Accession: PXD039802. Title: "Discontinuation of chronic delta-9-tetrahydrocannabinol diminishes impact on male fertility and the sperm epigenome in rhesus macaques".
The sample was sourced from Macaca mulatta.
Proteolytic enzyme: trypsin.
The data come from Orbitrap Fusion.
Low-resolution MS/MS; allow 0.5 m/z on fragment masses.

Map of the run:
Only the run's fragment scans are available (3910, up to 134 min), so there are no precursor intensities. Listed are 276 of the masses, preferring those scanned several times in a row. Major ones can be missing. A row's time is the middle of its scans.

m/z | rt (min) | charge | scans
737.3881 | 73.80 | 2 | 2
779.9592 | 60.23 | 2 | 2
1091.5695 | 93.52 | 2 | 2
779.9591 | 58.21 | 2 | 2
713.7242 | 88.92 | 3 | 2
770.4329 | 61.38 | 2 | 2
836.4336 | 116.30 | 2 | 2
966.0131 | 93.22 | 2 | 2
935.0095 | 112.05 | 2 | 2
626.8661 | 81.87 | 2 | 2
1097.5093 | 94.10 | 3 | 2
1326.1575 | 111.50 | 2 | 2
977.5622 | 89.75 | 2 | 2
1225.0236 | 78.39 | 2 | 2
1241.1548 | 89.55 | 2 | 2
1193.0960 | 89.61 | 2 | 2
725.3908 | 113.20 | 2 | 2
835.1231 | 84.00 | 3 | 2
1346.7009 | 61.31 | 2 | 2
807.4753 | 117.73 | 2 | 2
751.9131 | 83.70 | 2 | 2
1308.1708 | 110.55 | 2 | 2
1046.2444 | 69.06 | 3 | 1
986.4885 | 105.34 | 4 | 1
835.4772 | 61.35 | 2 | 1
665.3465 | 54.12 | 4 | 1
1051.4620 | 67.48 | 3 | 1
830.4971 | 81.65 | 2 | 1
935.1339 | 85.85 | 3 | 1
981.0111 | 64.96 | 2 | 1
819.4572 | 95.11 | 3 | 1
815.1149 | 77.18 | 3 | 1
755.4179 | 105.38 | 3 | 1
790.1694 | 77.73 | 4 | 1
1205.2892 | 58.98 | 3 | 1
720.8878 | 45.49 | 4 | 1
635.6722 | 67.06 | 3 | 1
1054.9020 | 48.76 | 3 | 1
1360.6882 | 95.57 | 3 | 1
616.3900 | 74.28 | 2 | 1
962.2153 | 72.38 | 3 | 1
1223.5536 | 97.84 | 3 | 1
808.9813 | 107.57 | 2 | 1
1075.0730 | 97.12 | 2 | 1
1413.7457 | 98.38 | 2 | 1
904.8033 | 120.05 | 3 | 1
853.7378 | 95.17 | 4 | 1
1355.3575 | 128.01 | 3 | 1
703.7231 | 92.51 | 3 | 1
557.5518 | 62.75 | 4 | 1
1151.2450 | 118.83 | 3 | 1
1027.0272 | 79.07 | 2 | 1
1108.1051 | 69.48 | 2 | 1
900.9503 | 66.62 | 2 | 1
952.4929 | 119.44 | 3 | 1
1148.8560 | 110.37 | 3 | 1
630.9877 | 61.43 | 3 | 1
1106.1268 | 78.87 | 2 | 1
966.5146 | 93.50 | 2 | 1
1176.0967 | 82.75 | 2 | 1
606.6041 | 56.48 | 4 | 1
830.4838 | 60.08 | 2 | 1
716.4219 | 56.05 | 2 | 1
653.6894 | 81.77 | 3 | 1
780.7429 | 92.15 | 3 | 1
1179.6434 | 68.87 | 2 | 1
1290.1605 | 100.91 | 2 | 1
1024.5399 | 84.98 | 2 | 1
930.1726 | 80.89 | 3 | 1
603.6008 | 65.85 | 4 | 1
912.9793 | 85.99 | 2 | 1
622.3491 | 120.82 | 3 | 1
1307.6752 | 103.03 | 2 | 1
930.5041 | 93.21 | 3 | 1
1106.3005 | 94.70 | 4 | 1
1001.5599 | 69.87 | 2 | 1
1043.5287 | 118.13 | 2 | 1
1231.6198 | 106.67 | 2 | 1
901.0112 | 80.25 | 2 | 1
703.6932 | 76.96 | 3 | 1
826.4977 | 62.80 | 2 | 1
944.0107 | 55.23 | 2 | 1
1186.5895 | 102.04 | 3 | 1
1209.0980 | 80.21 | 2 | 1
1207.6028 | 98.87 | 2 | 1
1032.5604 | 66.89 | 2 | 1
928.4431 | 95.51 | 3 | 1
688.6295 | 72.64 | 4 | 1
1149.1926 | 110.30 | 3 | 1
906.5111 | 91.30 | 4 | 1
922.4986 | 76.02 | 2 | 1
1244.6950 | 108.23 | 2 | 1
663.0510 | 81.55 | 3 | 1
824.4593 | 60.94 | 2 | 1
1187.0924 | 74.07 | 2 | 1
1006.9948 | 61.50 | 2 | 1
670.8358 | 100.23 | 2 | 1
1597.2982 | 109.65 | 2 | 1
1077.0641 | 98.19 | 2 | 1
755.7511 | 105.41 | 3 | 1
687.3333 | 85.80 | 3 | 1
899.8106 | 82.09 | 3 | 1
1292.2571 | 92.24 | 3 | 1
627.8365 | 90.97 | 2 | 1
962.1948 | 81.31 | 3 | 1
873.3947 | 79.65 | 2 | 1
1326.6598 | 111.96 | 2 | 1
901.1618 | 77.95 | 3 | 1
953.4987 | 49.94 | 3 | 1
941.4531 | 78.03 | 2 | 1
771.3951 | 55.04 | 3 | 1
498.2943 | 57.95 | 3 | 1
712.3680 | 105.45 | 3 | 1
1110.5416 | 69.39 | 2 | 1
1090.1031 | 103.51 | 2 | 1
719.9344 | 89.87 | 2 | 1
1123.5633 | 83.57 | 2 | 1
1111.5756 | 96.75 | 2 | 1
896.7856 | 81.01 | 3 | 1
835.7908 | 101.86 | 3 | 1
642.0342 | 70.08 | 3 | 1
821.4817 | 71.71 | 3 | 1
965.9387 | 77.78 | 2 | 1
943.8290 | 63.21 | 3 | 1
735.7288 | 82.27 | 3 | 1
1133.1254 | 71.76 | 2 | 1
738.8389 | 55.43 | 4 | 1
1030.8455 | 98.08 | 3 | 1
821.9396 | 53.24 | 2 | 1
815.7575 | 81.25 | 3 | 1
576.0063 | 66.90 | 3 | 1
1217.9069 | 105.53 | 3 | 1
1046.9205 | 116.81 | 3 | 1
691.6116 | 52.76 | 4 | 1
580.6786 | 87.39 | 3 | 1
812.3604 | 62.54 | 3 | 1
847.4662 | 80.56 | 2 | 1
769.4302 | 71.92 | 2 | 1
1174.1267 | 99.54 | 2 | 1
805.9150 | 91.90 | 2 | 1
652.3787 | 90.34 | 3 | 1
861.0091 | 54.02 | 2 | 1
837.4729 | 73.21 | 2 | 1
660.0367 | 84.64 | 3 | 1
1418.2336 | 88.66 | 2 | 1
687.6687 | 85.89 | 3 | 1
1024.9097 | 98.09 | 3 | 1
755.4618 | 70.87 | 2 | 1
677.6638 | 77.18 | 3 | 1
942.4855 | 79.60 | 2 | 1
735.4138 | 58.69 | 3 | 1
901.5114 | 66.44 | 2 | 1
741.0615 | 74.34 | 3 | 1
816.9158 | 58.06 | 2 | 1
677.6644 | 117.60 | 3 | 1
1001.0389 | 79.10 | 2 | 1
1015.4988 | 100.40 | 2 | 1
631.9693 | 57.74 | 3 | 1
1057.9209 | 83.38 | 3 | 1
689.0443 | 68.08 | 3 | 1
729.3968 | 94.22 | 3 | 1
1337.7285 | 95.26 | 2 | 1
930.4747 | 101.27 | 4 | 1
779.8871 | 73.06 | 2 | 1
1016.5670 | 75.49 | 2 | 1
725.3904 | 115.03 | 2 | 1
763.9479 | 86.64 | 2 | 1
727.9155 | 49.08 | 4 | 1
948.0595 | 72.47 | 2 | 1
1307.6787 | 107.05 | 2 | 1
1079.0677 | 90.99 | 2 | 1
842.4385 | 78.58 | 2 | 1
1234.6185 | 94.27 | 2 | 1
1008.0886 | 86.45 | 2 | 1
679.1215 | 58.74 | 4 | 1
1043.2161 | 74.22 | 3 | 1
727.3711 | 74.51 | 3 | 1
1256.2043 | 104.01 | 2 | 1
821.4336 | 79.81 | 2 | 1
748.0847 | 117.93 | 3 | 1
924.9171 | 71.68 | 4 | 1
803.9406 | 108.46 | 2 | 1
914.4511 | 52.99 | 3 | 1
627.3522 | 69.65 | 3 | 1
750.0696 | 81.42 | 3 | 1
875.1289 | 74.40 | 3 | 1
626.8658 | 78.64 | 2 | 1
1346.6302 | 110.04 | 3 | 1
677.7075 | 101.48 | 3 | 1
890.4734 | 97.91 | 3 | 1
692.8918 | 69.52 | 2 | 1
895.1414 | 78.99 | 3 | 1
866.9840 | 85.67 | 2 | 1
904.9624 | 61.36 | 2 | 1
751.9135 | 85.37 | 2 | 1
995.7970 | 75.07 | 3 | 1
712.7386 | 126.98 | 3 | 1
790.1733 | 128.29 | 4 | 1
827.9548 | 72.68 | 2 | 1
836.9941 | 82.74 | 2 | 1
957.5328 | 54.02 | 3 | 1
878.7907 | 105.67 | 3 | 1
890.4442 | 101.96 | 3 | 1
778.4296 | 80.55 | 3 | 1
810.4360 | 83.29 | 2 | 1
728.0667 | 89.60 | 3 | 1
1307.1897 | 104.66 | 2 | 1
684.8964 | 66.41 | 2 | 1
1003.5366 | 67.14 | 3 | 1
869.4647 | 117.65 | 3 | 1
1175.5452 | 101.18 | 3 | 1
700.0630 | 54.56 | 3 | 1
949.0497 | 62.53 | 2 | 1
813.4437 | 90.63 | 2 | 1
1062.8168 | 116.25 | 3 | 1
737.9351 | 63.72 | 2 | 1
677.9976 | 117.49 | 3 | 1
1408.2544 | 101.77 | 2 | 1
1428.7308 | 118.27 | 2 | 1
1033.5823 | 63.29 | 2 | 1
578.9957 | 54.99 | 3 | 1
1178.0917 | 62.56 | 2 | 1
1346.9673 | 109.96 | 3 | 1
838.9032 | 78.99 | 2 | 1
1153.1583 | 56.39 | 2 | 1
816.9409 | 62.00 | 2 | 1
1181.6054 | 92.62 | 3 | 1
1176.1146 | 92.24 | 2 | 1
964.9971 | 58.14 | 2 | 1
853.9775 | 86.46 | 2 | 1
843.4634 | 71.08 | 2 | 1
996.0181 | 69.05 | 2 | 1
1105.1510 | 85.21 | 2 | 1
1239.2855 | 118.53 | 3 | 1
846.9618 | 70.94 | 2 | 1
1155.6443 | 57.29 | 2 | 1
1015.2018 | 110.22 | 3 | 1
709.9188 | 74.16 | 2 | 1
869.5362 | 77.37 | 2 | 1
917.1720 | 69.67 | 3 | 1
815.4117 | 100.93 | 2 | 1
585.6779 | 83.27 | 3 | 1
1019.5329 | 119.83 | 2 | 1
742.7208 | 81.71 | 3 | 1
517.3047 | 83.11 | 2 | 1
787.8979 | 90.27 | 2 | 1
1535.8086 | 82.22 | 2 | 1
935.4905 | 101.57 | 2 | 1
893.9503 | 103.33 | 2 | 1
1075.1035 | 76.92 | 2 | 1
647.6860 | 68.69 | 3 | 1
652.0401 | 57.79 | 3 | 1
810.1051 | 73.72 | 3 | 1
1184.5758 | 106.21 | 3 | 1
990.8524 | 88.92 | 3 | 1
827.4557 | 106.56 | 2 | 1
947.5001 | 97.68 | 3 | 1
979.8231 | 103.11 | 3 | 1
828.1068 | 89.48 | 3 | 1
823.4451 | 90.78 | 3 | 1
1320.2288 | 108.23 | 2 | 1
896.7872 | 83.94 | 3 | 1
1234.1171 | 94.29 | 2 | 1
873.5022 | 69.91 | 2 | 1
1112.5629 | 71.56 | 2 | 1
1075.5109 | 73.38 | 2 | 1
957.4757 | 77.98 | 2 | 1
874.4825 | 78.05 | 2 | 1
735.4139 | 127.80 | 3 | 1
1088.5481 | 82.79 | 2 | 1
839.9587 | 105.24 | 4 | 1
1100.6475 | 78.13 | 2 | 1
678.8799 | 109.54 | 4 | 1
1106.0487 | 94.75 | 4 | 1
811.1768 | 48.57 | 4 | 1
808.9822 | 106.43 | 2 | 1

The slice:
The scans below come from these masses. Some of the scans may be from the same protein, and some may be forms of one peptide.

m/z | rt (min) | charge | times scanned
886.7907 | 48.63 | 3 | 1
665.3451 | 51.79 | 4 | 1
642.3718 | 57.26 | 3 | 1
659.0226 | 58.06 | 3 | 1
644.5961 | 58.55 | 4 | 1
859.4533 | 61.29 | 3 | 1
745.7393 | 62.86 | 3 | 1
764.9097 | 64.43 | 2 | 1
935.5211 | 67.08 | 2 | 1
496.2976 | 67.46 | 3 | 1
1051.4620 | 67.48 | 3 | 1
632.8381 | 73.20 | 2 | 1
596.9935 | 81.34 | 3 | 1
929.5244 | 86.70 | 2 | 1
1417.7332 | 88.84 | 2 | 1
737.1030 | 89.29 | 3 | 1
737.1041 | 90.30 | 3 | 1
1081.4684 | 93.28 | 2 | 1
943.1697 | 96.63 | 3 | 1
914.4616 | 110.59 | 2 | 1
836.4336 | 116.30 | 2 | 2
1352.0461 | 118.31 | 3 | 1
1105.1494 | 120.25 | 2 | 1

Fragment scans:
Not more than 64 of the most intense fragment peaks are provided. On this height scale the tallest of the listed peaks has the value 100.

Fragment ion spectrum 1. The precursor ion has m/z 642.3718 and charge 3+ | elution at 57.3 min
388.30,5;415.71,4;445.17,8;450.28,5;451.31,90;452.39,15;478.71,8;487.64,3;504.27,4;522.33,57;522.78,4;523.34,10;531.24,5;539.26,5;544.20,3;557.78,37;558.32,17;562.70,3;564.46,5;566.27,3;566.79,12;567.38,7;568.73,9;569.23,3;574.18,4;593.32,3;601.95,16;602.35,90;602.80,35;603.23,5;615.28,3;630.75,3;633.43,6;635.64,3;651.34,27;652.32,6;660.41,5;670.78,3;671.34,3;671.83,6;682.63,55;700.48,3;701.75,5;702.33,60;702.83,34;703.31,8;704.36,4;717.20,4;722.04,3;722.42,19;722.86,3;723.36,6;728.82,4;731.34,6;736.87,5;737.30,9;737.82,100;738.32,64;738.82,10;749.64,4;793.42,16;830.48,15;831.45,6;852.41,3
Fragment assignments: y1 (451.31), y1 isotope (452.39), y2 (522.33), b11-H2O++ (557.78), b11++ (566.79), b12++ (602.35), y3 (651.34), y3 isotope (652.32), b5 (660.41), b14++ (702.33), y4 (722.42), b15++ (737.82), y5 (793.42), b7 (830.48), b7 isotope (831.45)
Putative peptide: [TMTpro]-AAAAAAVSGSAAAEAK[TMTpro] (almost certain)

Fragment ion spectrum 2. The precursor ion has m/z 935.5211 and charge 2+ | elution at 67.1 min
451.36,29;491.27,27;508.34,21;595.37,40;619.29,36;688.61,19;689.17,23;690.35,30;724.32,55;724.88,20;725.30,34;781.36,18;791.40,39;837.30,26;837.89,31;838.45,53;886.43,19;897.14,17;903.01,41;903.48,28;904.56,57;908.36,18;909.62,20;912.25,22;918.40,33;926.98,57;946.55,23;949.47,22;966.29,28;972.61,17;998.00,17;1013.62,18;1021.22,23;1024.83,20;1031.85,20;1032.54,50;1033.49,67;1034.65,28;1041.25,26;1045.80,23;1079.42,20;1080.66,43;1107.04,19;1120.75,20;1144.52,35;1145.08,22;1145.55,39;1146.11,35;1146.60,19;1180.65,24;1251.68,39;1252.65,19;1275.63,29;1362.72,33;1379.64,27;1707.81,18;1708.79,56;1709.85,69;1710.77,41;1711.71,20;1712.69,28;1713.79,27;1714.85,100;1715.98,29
Fragment assignments: y1 (451.36), b1 (491.27), y2 (508.34), y3 (595.37), b2 (619.29), b3 (690.35), y4 (724.32), b4 (791.40), y5 (838.45), b5-H2O (886.43), b5 (904.56), p-H2O++ (926.98), y6-NH3 (949.47), b6 (1032.54), b7 (1146.60), y8 (1180.65), y9 (1251.68), y9 isotope (1252.65), b8 (1275.63), b9 (1362.72), y10 (1379.64)
Putative peptide: [TMTpro]-WQATLQNESGK[TMTpro] (almost certain)

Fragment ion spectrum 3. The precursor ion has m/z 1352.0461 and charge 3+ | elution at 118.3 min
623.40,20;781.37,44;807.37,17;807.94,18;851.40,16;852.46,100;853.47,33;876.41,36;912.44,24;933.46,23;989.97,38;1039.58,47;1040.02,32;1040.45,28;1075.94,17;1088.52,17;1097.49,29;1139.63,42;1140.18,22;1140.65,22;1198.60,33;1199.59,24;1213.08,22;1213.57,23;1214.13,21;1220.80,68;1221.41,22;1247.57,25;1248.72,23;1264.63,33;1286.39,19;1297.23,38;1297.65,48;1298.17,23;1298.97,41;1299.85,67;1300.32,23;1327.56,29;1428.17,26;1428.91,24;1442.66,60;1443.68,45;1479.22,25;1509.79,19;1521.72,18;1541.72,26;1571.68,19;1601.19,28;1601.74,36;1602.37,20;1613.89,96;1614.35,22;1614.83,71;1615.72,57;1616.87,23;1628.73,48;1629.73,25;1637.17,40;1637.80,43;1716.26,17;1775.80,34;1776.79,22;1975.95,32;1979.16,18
Fragment assignments: y3 (623.40), y5 (781.37), b2 (852.46), b2 isotope (853.47), b10++ (876.41), y6 (912.44), b11++ (933.46), b12++ (989.97), b13++ (1039.58), y8 (1097.49), b15++ (1139.63), y9 (1198.60), y9 isotope (1199.59), b16++ (1213.57), b17-H2O++ (1247.57), b18-H2O++ (1297.23), y10 (1327.56), b20++ (1428.17), y11 (1442.66), y11 isotope (1443.68), b21++ or y25-H2O++ (1479.22), y12 (1541.72), b23++ (1571.68), y27++ (1601.74), y13 (1628.73), y13 isotope (1629.73), b24++ (1637.17), b26++ (1716.26), y14 (1775.80), y14 isotope (1776.79), y16 (1975.95), b12 (1979.16)
Putative peptide: [TMTpro]-K[TMTpro]DPEGLFLQDNIVAEFSVDETGQMSATAK[TMTpro] at M+1 (about even)

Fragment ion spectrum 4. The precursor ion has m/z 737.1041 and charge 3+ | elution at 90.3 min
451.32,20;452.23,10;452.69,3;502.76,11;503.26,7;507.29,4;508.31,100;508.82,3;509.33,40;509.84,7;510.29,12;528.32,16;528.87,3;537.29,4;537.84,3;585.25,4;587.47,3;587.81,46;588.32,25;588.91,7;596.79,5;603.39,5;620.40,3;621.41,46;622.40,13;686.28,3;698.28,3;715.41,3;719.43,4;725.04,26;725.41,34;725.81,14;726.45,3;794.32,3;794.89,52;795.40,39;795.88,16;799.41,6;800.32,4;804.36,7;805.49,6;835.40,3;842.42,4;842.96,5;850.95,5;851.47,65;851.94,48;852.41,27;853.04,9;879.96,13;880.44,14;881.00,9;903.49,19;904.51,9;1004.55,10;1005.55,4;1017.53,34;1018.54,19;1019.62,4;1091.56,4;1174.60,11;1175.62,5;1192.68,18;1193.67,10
Fragment assignments: y1 (451.32), b7++ (502.76), y2 (508.31), b8-H2O++ (537.29), b9-H2O++ (587.81), b9++ (596.79), y3 (621.41), y3 isotope (622.40), b4-H2O (715.41), b13++ (794.89), b5 (804.36), b14-H2O++ (842.42), b14++ (851.47), b6 (903.49), b6 isotope (904.51), b7 (1004.55), b7 isotope (1005.55), y7 (1017.53), y7 isotope (1018.54), b8 (1091.56), b9-H2O (1174.60), b9-H2O isotope (1175.62), b9 (1192.68), b9 isotope (1193.67)
Putative peptide: [TMTpro]-EVTVAVTSTPN[Deamidated]AILGK[TMTpro] (highly likely)

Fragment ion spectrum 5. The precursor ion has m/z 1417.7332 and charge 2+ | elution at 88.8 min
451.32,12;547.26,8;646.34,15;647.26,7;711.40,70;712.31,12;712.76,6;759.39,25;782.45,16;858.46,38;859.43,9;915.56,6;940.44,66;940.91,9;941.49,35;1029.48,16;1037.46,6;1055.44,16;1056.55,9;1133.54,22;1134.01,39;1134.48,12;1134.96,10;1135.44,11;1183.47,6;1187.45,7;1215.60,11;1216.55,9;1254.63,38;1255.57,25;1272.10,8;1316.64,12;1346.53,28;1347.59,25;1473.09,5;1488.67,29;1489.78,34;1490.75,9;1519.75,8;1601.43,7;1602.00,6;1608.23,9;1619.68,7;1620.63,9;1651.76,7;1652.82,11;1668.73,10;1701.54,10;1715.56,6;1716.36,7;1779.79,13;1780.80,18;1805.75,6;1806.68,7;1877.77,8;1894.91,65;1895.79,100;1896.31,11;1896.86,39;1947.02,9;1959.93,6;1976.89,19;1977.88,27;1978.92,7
Fragment assignments: y1 (451.32), b3 (547.26), b4 (646.34), b4 isotope (647.26), y3 (711.40), y3 isotope (712.31), b5 (759.39), y4 (782.45), b6 (858.46), b6 isotope (859.43), b7 (915.56), y6 (940.44), b8 (1029.48), y7-H2O (1037.46), y7 (1055.44), y7 isotope (1056.55), y8 (1183.47), b9 (1215.60), b9 isotope (1216.55), b10 (1316.64), y9 (1346.53), y9 isotope (1347.59), b12 (1488.67), b12 isotope (1489.78), y12 (1619.68), y12 isotope (1620.63), b13 (1651.76), b14 (1779.79), b14 isotope (1780.80), y13 (1805.75), y13 isotope (1806.68), b15-NH3 (1877.77), b15 (1894.91), y15-NH3 (1959.93), y15 (1976.89), y15 isotope (1977.88)
Putative peptide: [TMTpro]-GQGVLVGNWTGDYQDGTAPYK[TMTpro] (almost certain)

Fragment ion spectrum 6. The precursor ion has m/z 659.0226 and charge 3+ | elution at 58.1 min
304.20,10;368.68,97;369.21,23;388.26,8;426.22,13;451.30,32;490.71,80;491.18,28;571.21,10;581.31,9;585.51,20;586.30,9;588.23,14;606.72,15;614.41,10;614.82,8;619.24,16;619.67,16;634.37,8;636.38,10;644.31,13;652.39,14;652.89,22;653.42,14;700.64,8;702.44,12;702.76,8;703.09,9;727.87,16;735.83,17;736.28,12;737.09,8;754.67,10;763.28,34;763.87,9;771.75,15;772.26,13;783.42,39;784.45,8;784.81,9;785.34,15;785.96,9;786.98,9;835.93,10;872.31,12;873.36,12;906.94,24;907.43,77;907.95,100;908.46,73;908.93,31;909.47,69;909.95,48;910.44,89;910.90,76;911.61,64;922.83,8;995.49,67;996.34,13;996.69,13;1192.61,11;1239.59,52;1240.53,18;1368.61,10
Fragment assignments: y2++ (304.20), y3++ (368.68), y4++ (426.22), y1 (451.30), y5++ (490.71), b3-H2O (634.37), b3 (652.39), y9++ (735.83), b10++ (763.28), b4 (783.42), b4 isotope (784.45), y10++ (785.34), b6 (995.49), b6 isotope (996.34), y7 (1192.61), b8 (1239.59), b8 isotope (1240.53), b9 (1368.61)
Putative peptide: [TMTpro]-TVFMPDEDERK[TMTpro] (almost certain)

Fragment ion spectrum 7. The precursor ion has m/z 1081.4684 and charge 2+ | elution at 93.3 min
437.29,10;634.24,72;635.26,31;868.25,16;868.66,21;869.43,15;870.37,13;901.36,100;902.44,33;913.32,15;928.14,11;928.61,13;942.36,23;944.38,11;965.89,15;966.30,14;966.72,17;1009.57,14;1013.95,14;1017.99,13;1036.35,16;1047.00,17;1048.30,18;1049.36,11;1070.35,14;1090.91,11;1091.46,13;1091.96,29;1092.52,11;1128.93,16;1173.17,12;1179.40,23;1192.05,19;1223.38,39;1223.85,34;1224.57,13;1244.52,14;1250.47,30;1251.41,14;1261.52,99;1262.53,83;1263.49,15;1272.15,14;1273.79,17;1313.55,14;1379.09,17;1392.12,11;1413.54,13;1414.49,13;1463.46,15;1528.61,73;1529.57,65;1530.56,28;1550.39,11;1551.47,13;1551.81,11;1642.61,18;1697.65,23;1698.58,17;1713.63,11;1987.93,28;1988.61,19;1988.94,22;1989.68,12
Fragment assignments: a1 (437.29), y5 (634.24), y5 isotope (635.26), b5 (901.36), b5 isotope (902.44), b6 (1048.30), b6 isotope (1049.36), b7 (1179.40), y10-NH3 (1244.52), b8 (1250.47), b8 isotope (1251.41), y10 (1261.52), y10 isotope (1262.53), b9 (1413.54), b9 isotope (1414.49), y12 (1463.46), b10 (1528.61), b10 isotope (1529.57), y14 (1697.65), y14 isotope (1698.58)
Putative peptide: [TMTpro]-C[Carbamidomethyl]FSSDFMAYDIAC[Carbamidomethyl]DR (almost certain)

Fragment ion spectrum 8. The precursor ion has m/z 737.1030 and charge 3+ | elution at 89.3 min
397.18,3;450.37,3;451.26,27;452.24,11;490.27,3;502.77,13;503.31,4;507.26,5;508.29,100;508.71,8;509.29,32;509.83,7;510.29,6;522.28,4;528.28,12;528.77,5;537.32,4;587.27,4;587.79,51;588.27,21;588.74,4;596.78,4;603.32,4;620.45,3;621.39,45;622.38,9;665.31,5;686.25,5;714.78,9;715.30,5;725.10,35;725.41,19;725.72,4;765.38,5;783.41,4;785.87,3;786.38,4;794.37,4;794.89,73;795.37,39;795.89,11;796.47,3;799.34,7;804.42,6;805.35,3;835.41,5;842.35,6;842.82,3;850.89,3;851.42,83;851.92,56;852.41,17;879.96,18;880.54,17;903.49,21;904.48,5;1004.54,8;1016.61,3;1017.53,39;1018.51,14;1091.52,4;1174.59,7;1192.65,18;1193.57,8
Same precursor as scan 4. Recurring here: scan 4's b9, b9++, b13++, b14++, y1, y2, y3 and y7.
Fragment assignments: y1 (451.26), y1 isotope (452.24), y2-H2O (490.27), b7++ (502.77), y2 (508.29), b9-H2O++ (587.79), b9++ (596.78), y3 (621.39), y3 isotope (622.38), b13++ (794.89), b5 (804.42), b14++ (851.42), b6 (903.49), b6 isotope (904.48), b7 (1004.54), y7 (1017.53), y7 isotope (1018.51), b8 (1091.52), b9-H2O (1174.59), b9 (1192.65), b9 isotope (1193.57)
Putative peptide: [TMTpro]-EVTVAVTSTPN[Deamidated]AILGK[TMTpro] (highly likely)

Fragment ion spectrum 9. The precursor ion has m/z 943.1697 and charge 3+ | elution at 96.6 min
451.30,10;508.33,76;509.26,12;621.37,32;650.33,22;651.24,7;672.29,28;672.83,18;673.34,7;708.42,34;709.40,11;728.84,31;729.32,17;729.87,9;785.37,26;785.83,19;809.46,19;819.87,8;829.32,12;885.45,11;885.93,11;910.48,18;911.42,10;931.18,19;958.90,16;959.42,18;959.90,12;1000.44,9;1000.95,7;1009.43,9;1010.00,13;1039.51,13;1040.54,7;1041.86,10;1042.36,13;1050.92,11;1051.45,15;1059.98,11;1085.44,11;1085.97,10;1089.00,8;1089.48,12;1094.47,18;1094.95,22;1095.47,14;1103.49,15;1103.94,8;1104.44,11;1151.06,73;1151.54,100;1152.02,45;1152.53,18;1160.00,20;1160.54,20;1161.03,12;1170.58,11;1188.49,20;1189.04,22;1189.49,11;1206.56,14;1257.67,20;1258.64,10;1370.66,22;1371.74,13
Fragment assignments: y1 (451.30), y2 (508.33), y2 isotope (509.26), y3 (621.37), y4 (708.42), y4 isotope (709.40), b10++ (729.32), b11++ (785.83), y5 (809.46), b12++ (829.32), b13-H2O++ (885.93), y6 (910.48), y6 isotope (911.42), b14++ (959.42), b15-H2O++ (1000.95), b15++ (1010.00), y7 (1039.51), y7 isotope (1040.54), b16-H2O++ (1051.45), b17-H2O++ (1094.95), b17++ (1103.94), b18-H2O++ (1151.54), b18++ (1160.54), y8 (1170.58), y19++ (1188.49), y9 (1257.67), y9 isotope (1258.64), y10 (1370.66), y10 isotope (1371.74)
Putative peptide: [TMTpro]-M[Oxidation]VNGQEELHVISMETTSIGK[TMTpro] (almost certain)

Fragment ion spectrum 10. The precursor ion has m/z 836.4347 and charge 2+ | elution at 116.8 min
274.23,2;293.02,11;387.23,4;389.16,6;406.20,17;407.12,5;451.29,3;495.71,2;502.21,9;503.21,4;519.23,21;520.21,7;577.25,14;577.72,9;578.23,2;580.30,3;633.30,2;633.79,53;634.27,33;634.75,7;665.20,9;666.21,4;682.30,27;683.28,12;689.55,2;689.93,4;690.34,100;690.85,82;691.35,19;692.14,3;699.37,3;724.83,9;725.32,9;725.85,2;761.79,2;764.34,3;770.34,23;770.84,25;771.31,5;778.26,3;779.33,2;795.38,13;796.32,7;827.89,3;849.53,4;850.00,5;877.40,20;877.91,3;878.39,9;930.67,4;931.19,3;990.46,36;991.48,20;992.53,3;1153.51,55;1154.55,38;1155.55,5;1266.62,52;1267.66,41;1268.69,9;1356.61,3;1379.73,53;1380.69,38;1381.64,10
Fragment assignments: y2 (293.02), y3-NH3 (389.16), y3 (406.20), y3 isotope (407.12), y4-NH3 (502.21), y4 (519.23), y4 isotope (520.21), b3-NH3 (633.30), y5-NH3 (665.20), y5-NH3 isotope (666.21), y5 (682.30), y5 isotope (683.28), b4 (764.34), y6-NH3 (778.26), y6 (795.38), y6 isotope (796.32), b5 (877.40), b6 (990.46), b6 isotope (991.48), b7 (1153.51), b7 isotope (1154.55), b8 (1266.62), b8 isotope (1267.66), b9 (1379.73), b9 isotope (1380.69)
Putative peptide: [TMTpro]-SEENILYLLC[Carbamidomethyl]N (almost certain)

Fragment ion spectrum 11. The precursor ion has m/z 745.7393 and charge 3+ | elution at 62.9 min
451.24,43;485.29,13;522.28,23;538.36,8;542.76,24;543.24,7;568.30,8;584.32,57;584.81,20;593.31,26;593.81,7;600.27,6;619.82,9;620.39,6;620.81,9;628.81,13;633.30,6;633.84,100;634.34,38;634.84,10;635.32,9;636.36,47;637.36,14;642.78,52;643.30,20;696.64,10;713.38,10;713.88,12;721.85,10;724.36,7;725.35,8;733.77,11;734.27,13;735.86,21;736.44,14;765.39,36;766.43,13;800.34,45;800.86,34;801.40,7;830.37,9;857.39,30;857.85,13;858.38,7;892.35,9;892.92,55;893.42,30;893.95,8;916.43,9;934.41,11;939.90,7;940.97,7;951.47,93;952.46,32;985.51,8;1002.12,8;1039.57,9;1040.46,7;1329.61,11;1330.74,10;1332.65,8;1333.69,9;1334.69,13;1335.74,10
Fragment assignments: y1 (451.24), b6++ (485.29), y2 (522.28), b7++ (542.76), b8-H2O++ (584.32), b8++ (593.31), b3 (600.27), y8++ (633.84), y3 (636.36), y3 isotope (637.36), b9++ (642.78), b10++ (735.86), y4 (765.39), y4 isotope (766.43), b11++ (800.34), b12++ (857.39), b13++ (892.92), y5-NH3 (934.41), y5 (951.47), y5 isotope (952.46)
Putative peptide: [TMTpro]-ASHQQLDTVWENAK[TMTpro] (almost certain)

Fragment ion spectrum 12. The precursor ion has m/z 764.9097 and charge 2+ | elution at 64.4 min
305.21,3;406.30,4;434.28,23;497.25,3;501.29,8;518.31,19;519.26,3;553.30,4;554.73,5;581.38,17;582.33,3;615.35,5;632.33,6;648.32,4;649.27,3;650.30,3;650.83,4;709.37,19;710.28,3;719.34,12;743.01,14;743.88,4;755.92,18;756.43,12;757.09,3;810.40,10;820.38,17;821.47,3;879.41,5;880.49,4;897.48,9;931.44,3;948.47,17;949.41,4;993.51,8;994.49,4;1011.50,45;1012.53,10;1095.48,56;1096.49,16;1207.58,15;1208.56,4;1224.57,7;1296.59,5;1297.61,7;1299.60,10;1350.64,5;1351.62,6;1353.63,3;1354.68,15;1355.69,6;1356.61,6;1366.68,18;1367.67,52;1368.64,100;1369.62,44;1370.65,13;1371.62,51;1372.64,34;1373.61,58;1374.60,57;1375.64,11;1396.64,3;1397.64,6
Fragment assignments: y2-NH3 (305.21), a1 (406.30), b1 (434.28), y4-NH3 (501.29), y4 (518.31), y4 isotope (519.26), a2 (553.30), b2 (581.38), b2 isotope (582.33), y5-NH3 (615.35), y5 (632.33), b3 (709.37), b3 isotope (710.28), y6 (719.34), p-H2O++ (755.92), b4 (810.40), y7 (820.38), y7 isotope (821.47), b5-H2O (879.41), b5 (897.48), y8-NH3 (931.44), y8 (948.47), y8 isotope (949.41), b6-H2O (993.51), b6 (1011.50), b6 isotope (1012.53), y9 (1095.48), y9 isotope (1096.49), b8 (1207.58), b8 isotope (1208.56), b9 (1354.68), b9 isotope (1355.69)
Putative peptide: [TMTpro]-EFQTSNPVFR (almost certain)

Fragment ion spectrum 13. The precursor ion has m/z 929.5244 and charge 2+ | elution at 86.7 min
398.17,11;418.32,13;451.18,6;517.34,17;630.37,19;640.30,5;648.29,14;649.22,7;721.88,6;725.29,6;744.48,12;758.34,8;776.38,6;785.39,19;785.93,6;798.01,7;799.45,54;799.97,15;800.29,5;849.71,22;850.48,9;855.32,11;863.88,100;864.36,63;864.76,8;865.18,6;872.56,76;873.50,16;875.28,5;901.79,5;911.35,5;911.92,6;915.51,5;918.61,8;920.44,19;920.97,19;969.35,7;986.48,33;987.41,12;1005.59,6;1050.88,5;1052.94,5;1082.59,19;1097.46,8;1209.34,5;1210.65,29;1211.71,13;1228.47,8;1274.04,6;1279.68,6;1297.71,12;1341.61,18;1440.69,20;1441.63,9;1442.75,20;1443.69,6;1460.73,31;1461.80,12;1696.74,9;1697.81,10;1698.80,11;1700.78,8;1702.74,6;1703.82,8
Fragment assignments: y3 (398.17), b1 (418.32), b2 (517.34), b3 (630.37), y5 (648.29), y5 isotope (649.22), b4 (744.48), y6-H2O (758.34), y6 (776.38), b11++ (799.45), b12++ (863.88), b5 (872.56), b5 isotope (873.50), p-H2O++ (920.44), y8-NH3 (969.35), y8 (986.48), y8 isotope (987.41), b7 (1082.59), y9-NH3 (1097.46), b8 (1210.65), b8 isotope (1211.71), y10 (1228.47), b9-H2O (1279.68), b9 (1297.71), y11 (1341.61), y12 (1440.69), y12 isotope (1441.63), b10-H2O (1442.75), b10 (1460.73), b10 isotope (1461.80)
Putative peptide: [TMTpro]-LVLNQPLQSYHEL (almost certain)

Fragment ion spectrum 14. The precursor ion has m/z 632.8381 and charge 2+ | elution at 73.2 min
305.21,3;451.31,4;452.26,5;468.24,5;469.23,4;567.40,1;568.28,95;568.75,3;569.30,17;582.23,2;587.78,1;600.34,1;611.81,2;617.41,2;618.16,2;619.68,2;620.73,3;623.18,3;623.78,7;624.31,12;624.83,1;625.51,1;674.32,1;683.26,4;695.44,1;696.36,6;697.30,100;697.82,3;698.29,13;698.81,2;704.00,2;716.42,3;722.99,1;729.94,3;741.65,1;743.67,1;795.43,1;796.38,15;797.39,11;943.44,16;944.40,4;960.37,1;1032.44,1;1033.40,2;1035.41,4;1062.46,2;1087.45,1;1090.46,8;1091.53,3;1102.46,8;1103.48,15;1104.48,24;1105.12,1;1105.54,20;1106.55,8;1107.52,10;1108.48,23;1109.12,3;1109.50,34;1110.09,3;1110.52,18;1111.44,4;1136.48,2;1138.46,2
Fragment assignments: y2-NH3 (305.21), y3-H2O (451.31), y3-NH3 (452.26), b1 (468.24), y3 (469.23), y4 (568.28), b2 (582.23), p-H2O++ (623.78), y5 (683.26), b3 (697.30), b4 (796.38), y6 (797.39), b5 (943.44), b5 isotope (944.40), b6 (1090.46), b6 isotope (1091.53)
Putative peptide: [TMTpro]-YNDVFFR (almost certain)

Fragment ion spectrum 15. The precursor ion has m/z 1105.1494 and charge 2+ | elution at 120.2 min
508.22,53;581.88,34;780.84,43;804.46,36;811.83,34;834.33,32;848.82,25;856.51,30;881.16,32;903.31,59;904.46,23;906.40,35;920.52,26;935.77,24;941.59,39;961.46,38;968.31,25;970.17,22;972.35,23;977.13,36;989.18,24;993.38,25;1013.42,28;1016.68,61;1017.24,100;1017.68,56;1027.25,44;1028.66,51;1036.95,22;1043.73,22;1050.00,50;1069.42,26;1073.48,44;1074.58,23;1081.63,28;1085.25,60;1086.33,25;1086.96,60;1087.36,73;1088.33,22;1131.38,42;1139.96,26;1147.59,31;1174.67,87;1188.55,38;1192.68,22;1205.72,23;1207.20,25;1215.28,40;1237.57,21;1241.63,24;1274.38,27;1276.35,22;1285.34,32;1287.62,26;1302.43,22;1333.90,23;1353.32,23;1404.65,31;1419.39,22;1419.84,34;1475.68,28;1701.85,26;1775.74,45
Same neutral mass as scan 8, in a different charge state, but 31 min later. Recurring here: that scan's b5, b6, b9, y2 and y7.
Fragment assignments: y2 (508.22), b5 (804.46), b6 (903.31), b6 isotope (904.46), y6 (920.52), y7 (1017.24), b8-H2O (1073.48), b8-H2O isotope (1074.58), b9 (1192.68), y9 (1205.72), b11 (1404.65), b12 (1475.68), b14 (1701.85), y15 (1775.74)
Putative peptide: [TMTpro]-EVTVAVTSTPN[Deamidated]AILGK[TMTpro] (highly likely)

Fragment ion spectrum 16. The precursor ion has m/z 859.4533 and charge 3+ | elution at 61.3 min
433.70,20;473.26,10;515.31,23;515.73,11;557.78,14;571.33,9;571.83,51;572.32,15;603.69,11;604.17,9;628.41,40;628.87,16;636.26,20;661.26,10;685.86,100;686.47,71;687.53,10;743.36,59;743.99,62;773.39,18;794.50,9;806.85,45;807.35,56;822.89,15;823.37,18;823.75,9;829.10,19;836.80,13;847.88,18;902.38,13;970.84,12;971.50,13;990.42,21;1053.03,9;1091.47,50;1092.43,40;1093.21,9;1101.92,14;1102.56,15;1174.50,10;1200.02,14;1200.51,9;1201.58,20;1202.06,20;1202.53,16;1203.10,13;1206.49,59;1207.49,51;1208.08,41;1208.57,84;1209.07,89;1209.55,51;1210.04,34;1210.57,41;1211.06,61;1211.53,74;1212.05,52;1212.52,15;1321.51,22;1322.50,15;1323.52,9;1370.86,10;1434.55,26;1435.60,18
Fragment assignments: b2++ (433.70), y5 (473.26), b3++ (515.31), b4++ (571.83), y11++ (603.69), b5++ (628.41), y6 (636.26), y12++ (661.26), b6++ (685.86), b7++ (743.36), y7 (773.39), b9++ (822.89), b10++ (902.38), b11++ (971.50), y9 (990.42), b12++ (1053.03), y10 (1091.47), y10 isotope (1092.43), b13++ (1102.56), b16++ (1202.06), y11 (1206.49), y11 isotope (1207.49), y12 (1321.51), y12 isotope (1322.50), b6 (1370.86), y13 (1434.55), y13 isotope (1435.60)
Putative peptide: [TMTpro]-K[TMTpro]EYILN[Deamidated]DTGC[Carbamidomethyl]HYVGAAR (almost certain)

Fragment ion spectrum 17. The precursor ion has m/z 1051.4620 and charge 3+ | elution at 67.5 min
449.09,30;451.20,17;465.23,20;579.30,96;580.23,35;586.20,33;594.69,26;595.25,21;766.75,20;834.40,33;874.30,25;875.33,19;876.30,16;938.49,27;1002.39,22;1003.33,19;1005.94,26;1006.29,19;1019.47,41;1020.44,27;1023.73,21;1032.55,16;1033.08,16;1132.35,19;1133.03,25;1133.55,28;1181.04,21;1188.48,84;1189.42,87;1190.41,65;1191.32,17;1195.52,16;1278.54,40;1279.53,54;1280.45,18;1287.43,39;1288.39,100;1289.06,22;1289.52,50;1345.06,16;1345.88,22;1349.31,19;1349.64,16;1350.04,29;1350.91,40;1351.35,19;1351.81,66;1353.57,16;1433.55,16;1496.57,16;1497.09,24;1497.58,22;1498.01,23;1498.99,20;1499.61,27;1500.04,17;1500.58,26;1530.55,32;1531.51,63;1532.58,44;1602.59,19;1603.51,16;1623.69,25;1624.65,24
Fragment assignments: y4 (449.09), b1 (465.23), b2 (579.30), b2 isotope (580.23), y5 (586.20), y10++ (594.69), b5 (834.40), y7 (874.30), y8 (1002.39), b7 (1019.47), b7 isotope (1020.44), y10 (1188.48), b9 (1278.54), y11 or y23++ (1287.43), y24++ (1345.06), y13 (1530.55)
Putative peptide: [TMTpro]-C[Carbamidomethyl]NPGTGQC[Carbamidomethyl]VC[Carbamidomethyl]LAGWVGEQC[Carbamidomethyl]QHC[Carbamidomethyl]GGR (almost certain)

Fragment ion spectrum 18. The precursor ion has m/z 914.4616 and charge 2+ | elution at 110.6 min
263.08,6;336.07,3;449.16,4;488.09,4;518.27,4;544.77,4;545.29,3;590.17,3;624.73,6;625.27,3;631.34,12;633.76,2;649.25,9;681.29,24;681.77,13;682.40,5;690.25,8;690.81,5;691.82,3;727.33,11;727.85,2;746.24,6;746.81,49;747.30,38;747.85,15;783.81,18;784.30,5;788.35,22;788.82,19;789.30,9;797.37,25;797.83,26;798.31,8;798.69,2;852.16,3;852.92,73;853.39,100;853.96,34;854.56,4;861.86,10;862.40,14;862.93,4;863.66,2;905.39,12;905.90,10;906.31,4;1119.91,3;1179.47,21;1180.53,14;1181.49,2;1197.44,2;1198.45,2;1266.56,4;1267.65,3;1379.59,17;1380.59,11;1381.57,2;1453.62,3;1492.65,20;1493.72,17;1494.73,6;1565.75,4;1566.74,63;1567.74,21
Fragment assignments: y3 (336.07), y4 (449.16), b2 (518.27), b3 (631.34), y6 (649.25), b4 (746.24), p-H2O++ (905.39), b7 (1179.47), b7 isotope (1180.53), y10 (1197.44), b8 (1266.56), b8 isotope (1267.65), b9 (1379.59), b9 isotope (1380.59), b10 (1492.65), b10 isotope (1493.72), a11 (1565.75)
Putative peptide: [TMTpro]-NVLDC[Carbamidomethyl]C[Carbamidomethyl]ISLLTES (highly likely)

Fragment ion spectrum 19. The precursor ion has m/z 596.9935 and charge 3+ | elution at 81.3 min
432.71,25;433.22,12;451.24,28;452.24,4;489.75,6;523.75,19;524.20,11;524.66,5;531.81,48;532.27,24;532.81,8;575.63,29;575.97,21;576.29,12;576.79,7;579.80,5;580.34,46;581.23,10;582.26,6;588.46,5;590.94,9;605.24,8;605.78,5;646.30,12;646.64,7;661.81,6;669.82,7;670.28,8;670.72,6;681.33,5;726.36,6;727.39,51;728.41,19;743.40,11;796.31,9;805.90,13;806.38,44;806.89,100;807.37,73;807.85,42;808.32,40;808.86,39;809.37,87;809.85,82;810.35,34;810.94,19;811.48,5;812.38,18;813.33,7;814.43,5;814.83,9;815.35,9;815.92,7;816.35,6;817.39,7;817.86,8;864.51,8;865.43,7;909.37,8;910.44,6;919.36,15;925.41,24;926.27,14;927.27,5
Fragment assignments: y4++ (432.71), y1 (451.24), y1 isotope (452.24), b7++ (531.81), y2 (580.34), y2 isotope (581.23), b8++ (605.24), b9++ (670.28), b4 (681.33), y3 (727.39), y3 isotope (728.41), b5 (812.38), b5 isotope (813.33), y4 (864.51), b6 (925.41), b6 isotope (926.27)
Putative peptide: [TMTpro]-AM[Oxidation]SAMIHFEK[TMTpro] (highly likely); alternatively [TMTpro]-AMSAM[Oxidation]IHFEK[TMTpro] (less likely)
The fragments leave the site open.

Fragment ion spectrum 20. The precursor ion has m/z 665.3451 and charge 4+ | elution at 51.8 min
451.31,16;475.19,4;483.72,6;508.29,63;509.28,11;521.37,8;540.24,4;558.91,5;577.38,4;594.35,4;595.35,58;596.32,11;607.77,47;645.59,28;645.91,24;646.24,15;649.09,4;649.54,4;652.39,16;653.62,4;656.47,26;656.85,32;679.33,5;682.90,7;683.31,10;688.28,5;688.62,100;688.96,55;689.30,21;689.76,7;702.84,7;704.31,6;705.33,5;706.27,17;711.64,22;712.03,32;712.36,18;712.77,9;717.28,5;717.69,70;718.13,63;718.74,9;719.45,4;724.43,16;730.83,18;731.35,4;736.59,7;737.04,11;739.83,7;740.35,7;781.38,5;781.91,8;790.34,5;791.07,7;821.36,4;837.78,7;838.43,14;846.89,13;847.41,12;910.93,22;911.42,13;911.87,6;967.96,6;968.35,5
Against scan 2, this peptide measures about 788.32 Da heavier. The peaks in common include scan 2's y1, y2, y3, y4 and y5.
Fragment assignments: y1 (451.31), y2 (508.29), y2 isotope (509.28), y3-H2O (577.38), y3 (595.35), y3 isotope (596.32), b13+++ (607.77), b15+++ (688.62), b9++ (704.31), b16+++ (717.69), y4 (724.43), b10-H2O++ or b17-H2O+++ (730.83), b10++ (739.83), b11++ (790.34), y5 (838.43), b12++ (846.89), b13++ (910.93), b14++ (967.96)
Putative peptide: [TMTpro]-TPSDHHNWQATLQNESGK[TMTpro] (almost certain)

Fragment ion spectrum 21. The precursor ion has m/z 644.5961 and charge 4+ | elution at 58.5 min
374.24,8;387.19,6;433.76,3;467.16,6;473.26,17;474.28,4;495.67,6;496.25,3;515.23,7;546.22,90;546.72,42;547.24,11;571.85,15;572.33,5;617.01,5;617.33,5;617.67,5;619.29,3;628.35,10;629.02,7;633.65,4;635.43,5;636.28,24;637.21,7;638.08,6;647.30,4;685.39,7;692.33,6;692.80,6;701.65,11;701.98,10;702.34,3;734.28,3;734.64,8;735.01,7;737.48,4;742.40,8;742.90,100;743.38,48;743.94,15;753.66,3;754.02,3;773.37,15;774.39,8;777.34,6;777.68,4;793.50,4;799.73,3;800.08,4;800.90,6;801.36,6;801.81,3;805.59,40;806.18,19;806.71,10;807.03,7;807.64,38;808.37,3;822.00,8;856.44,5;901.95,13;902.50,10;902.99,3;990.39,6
Compared with scan 16, this peptide measures about 0.98 Da lighter. The peaks in common include scan 16's b4++, b5++, b7++, b10++, y5, y6, y7 and y9.
Fragment assignments: y4 (374.24), y5 (473.26), y5 isotope (474.28), y10++ (546.22), b4++ (571.85), b5++ (628.35), y6 (636.28), y6 isotope (637.21), b12+++ (701.98), b1 (737.48), b7++ (742.90), y7 (773.37), y7 isotope (774.39), b10++ (901.95), y9 (990.39)
Putative peptide: [TMTpro]-K[TMTpro]EYILNDTGC[Carbamidomethyl]HYVGAAR (almost certain)

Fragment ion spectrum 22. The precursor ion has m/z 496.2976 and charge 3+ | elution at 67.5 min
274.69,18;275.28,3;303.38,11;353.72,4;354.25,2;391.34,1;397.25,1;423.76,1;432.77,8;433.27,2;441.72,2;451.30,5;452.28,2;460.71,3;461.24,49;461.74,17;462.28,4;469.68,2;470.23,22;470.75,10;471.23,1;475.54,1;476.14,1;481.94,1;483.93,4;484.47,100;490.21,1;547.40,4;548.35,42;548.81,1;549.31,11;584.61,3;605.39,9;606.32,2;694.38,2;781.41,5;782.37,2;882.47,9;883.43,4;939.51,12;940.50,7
Fragment assignments: y2++ (274.69), y3++ (303.38), y4++ (353.72), b5-H2O++ (432.77), b5++ (441.72), y1 (451.30), y1 isotope (452.28), b6-H2O++ (461.24), b6++ (470.23), b2 (547.40), y2 (548.35), y3 (605.39), y3 isotope (606.32), b3 (694.38), b4 (781.41), b4 isotope (782.37), b5 (882.47), b5 isotope (883.43), b6 (939.51)
Putative peptide: [TMTpro]-LEFSTGPK[TMTpro] (almost certain)

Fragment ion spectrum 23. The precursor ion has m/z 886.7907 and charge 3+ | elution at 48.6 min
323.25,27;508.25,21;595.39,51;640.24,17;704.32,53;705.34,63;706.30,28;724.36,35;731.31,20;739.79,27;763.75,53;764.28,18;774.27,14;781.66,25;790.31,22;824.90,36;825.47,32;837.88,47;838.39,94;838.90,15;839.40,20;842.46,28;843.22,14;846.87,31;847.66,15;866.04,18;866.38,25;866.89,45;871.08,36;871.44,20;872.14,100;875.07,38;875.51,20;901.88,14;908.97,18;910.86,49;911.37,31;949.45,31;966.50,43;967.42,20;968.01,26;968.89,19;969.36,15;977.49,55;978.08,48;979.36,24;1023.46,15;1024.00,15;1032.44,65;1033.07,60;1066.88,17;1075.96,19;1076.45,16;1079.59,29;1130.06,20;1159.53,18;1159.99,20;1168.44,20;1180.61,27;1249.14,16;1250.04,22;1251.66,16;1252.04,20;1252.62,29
Same neutral mass as scan 20, at another charge, but 3 min earlier. The peaks in common include that scan's b11++, b12++, b13++, b14++, y2, y3, y4 and y5.
Fragment assignments: y2 (508.25), y3 (595.39), b8++ (640.24), b9++ (704.32), b4 (705.34), b4 isotope (706.30), y4 (724.36), b10++ (739.79), b11++ (790.31), b12-H2O++ (837.88), y5 (838.39), b5 (842.46), b12++ (846.87), b13-H2O++ (901.88), y13++ (908.97), b13++ (910.86), y6 (966.50), y6 isotope (967.42), b14++ (968.01), y14++ (977.49), b6 (979.36), b15-H2O++ (1023.46), b15++ (1032.44), b16++ (1075.96), y7 (1079.59), y8 (1180.61), y9 (1251.66)
Putative peptide: [TMTpro]-TPSDHHNWQATLQNESGK[TMTpro] (almost certain)

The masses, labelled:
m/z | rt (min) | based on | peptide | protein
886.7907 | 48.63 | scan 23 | [TMTpro]-TPSDHHNWQATLQNESGK[TMTpro] | TGM4
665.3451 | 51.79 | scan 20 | [TMTpro]-TPSDHHNWQATLQNESGK[TMTpro] | TGM4
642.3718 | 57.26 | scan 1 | [TMTpro]-AAAAAAVSGSAAAEAK[TMTpro] | ATRN
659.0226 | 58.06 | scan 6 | [TMTpro]-TVFMPDEDERK[TMTpro] | TGM4
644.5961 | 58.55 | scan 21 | [TMTpro]-K[TMTpro]EYILNDTGC[Carbamidomethyl]HYVGAAR | TGM4
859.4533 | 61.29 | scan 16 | [TMTpro]-K[TMTpro]EYILN[Deamidated]DTGC[Carbamidomethyl]HYVGAAR | TGM4
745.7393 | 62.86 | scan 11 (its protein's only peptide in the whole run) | [TMTpro]-ASHQQLDTVWENAK[TMTpro] | ART3 (rests on one peptide)
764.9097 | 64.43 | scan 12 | [TMTpro]-EFQTSNPVFR | TGM4
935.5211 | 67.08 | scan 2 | [TMTpro]-WQATLQNESGK[TMTpro] | TGM4
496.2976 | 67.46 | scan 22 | [TMTpro]-LEFSTGPK[TMTpro] | TGM4
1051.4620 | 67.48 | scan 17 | [TMTpro]-C[Carbamidomethyl]NPGTGQC[Carbamidomethyl]VC[Carbamidomethyl]LAGWVGEQC[Carbamidomethyl]QHC[Carbamidomethyl]GGR | ATRN
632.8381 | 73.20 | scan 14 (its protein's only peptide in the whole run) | [TMTpro]-YNDVFFR | ZPBP2 (rests on one peptide)
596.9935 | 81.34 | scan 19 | [TMTpro]-AM[Oxidation]SAMIHFEK[TMTpro] (site uncertain) | TGM4
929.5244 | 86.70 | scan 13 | [TMTpro]-LVLNQPLQSYHEL | TGM4
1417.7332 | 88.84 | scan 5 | [TMTpro]-GQGVLVGNWTGDYQDGTAPYK[TMTpro] | TGM4
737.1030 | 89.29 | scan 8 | [TMTpro]-EVTVAVTSTPN[Deamidated]AILGK[TMTpro] | TGM4
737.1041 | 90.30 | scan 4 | [TMTpro]-EVTVAVTSTPN[Deamidated]AILGK[TMTpro] | TGM4
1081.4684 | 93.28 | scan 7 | [TMTpro]-C[Carbamidomethyl]FSSDFMAYDIAC[Carbamidomethyl]DR | ATRN
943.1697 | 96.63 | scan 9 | [TMTpro]-M[Oxidation]VNGQEELHVISMETTSIGK[TMTpro] | a variant or close relative of TGM4
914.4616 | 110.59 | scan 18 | [TMTpro]-NVLDC[Carbamidomethyl]C[Carbamidomethyl]ISLLTES | TGM4
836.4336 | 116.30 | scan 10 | [TMTpro]-SEENILYLLC[Carbamidomethyl]N | TGM4
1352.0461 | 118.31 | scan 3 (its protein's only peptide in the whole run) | [TMTpro]-K[TMTpro]DPEGLFLQDNIVAEFSVDETGQMSATAK[TMTpro] at M+1 (only a guess) | RBP4, if the peptide is right (rests on one peptide)
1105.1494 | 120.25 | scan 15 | [TMTpro]-EVTVAVTSTPN[Deamidated]AILGK[TMTpro] | TGM4

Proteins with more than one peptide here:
- Scans 1, 7 and 17: 3 peptides of Attractin (ATRN, F6X837). These scans cover residues 85-100, 112-136 and 586-600 of its 1430 residues.
- Scans 2, 4, 5, 6, 8, 9, 10, 12, 13, 15, 16, 18, 19, 20, 21, 22 and 23: 13 peptides of Protein-glutamine gamma-glutamyltransferase 4 (TGM4, A0A5F8AHV0) or of its close relatives.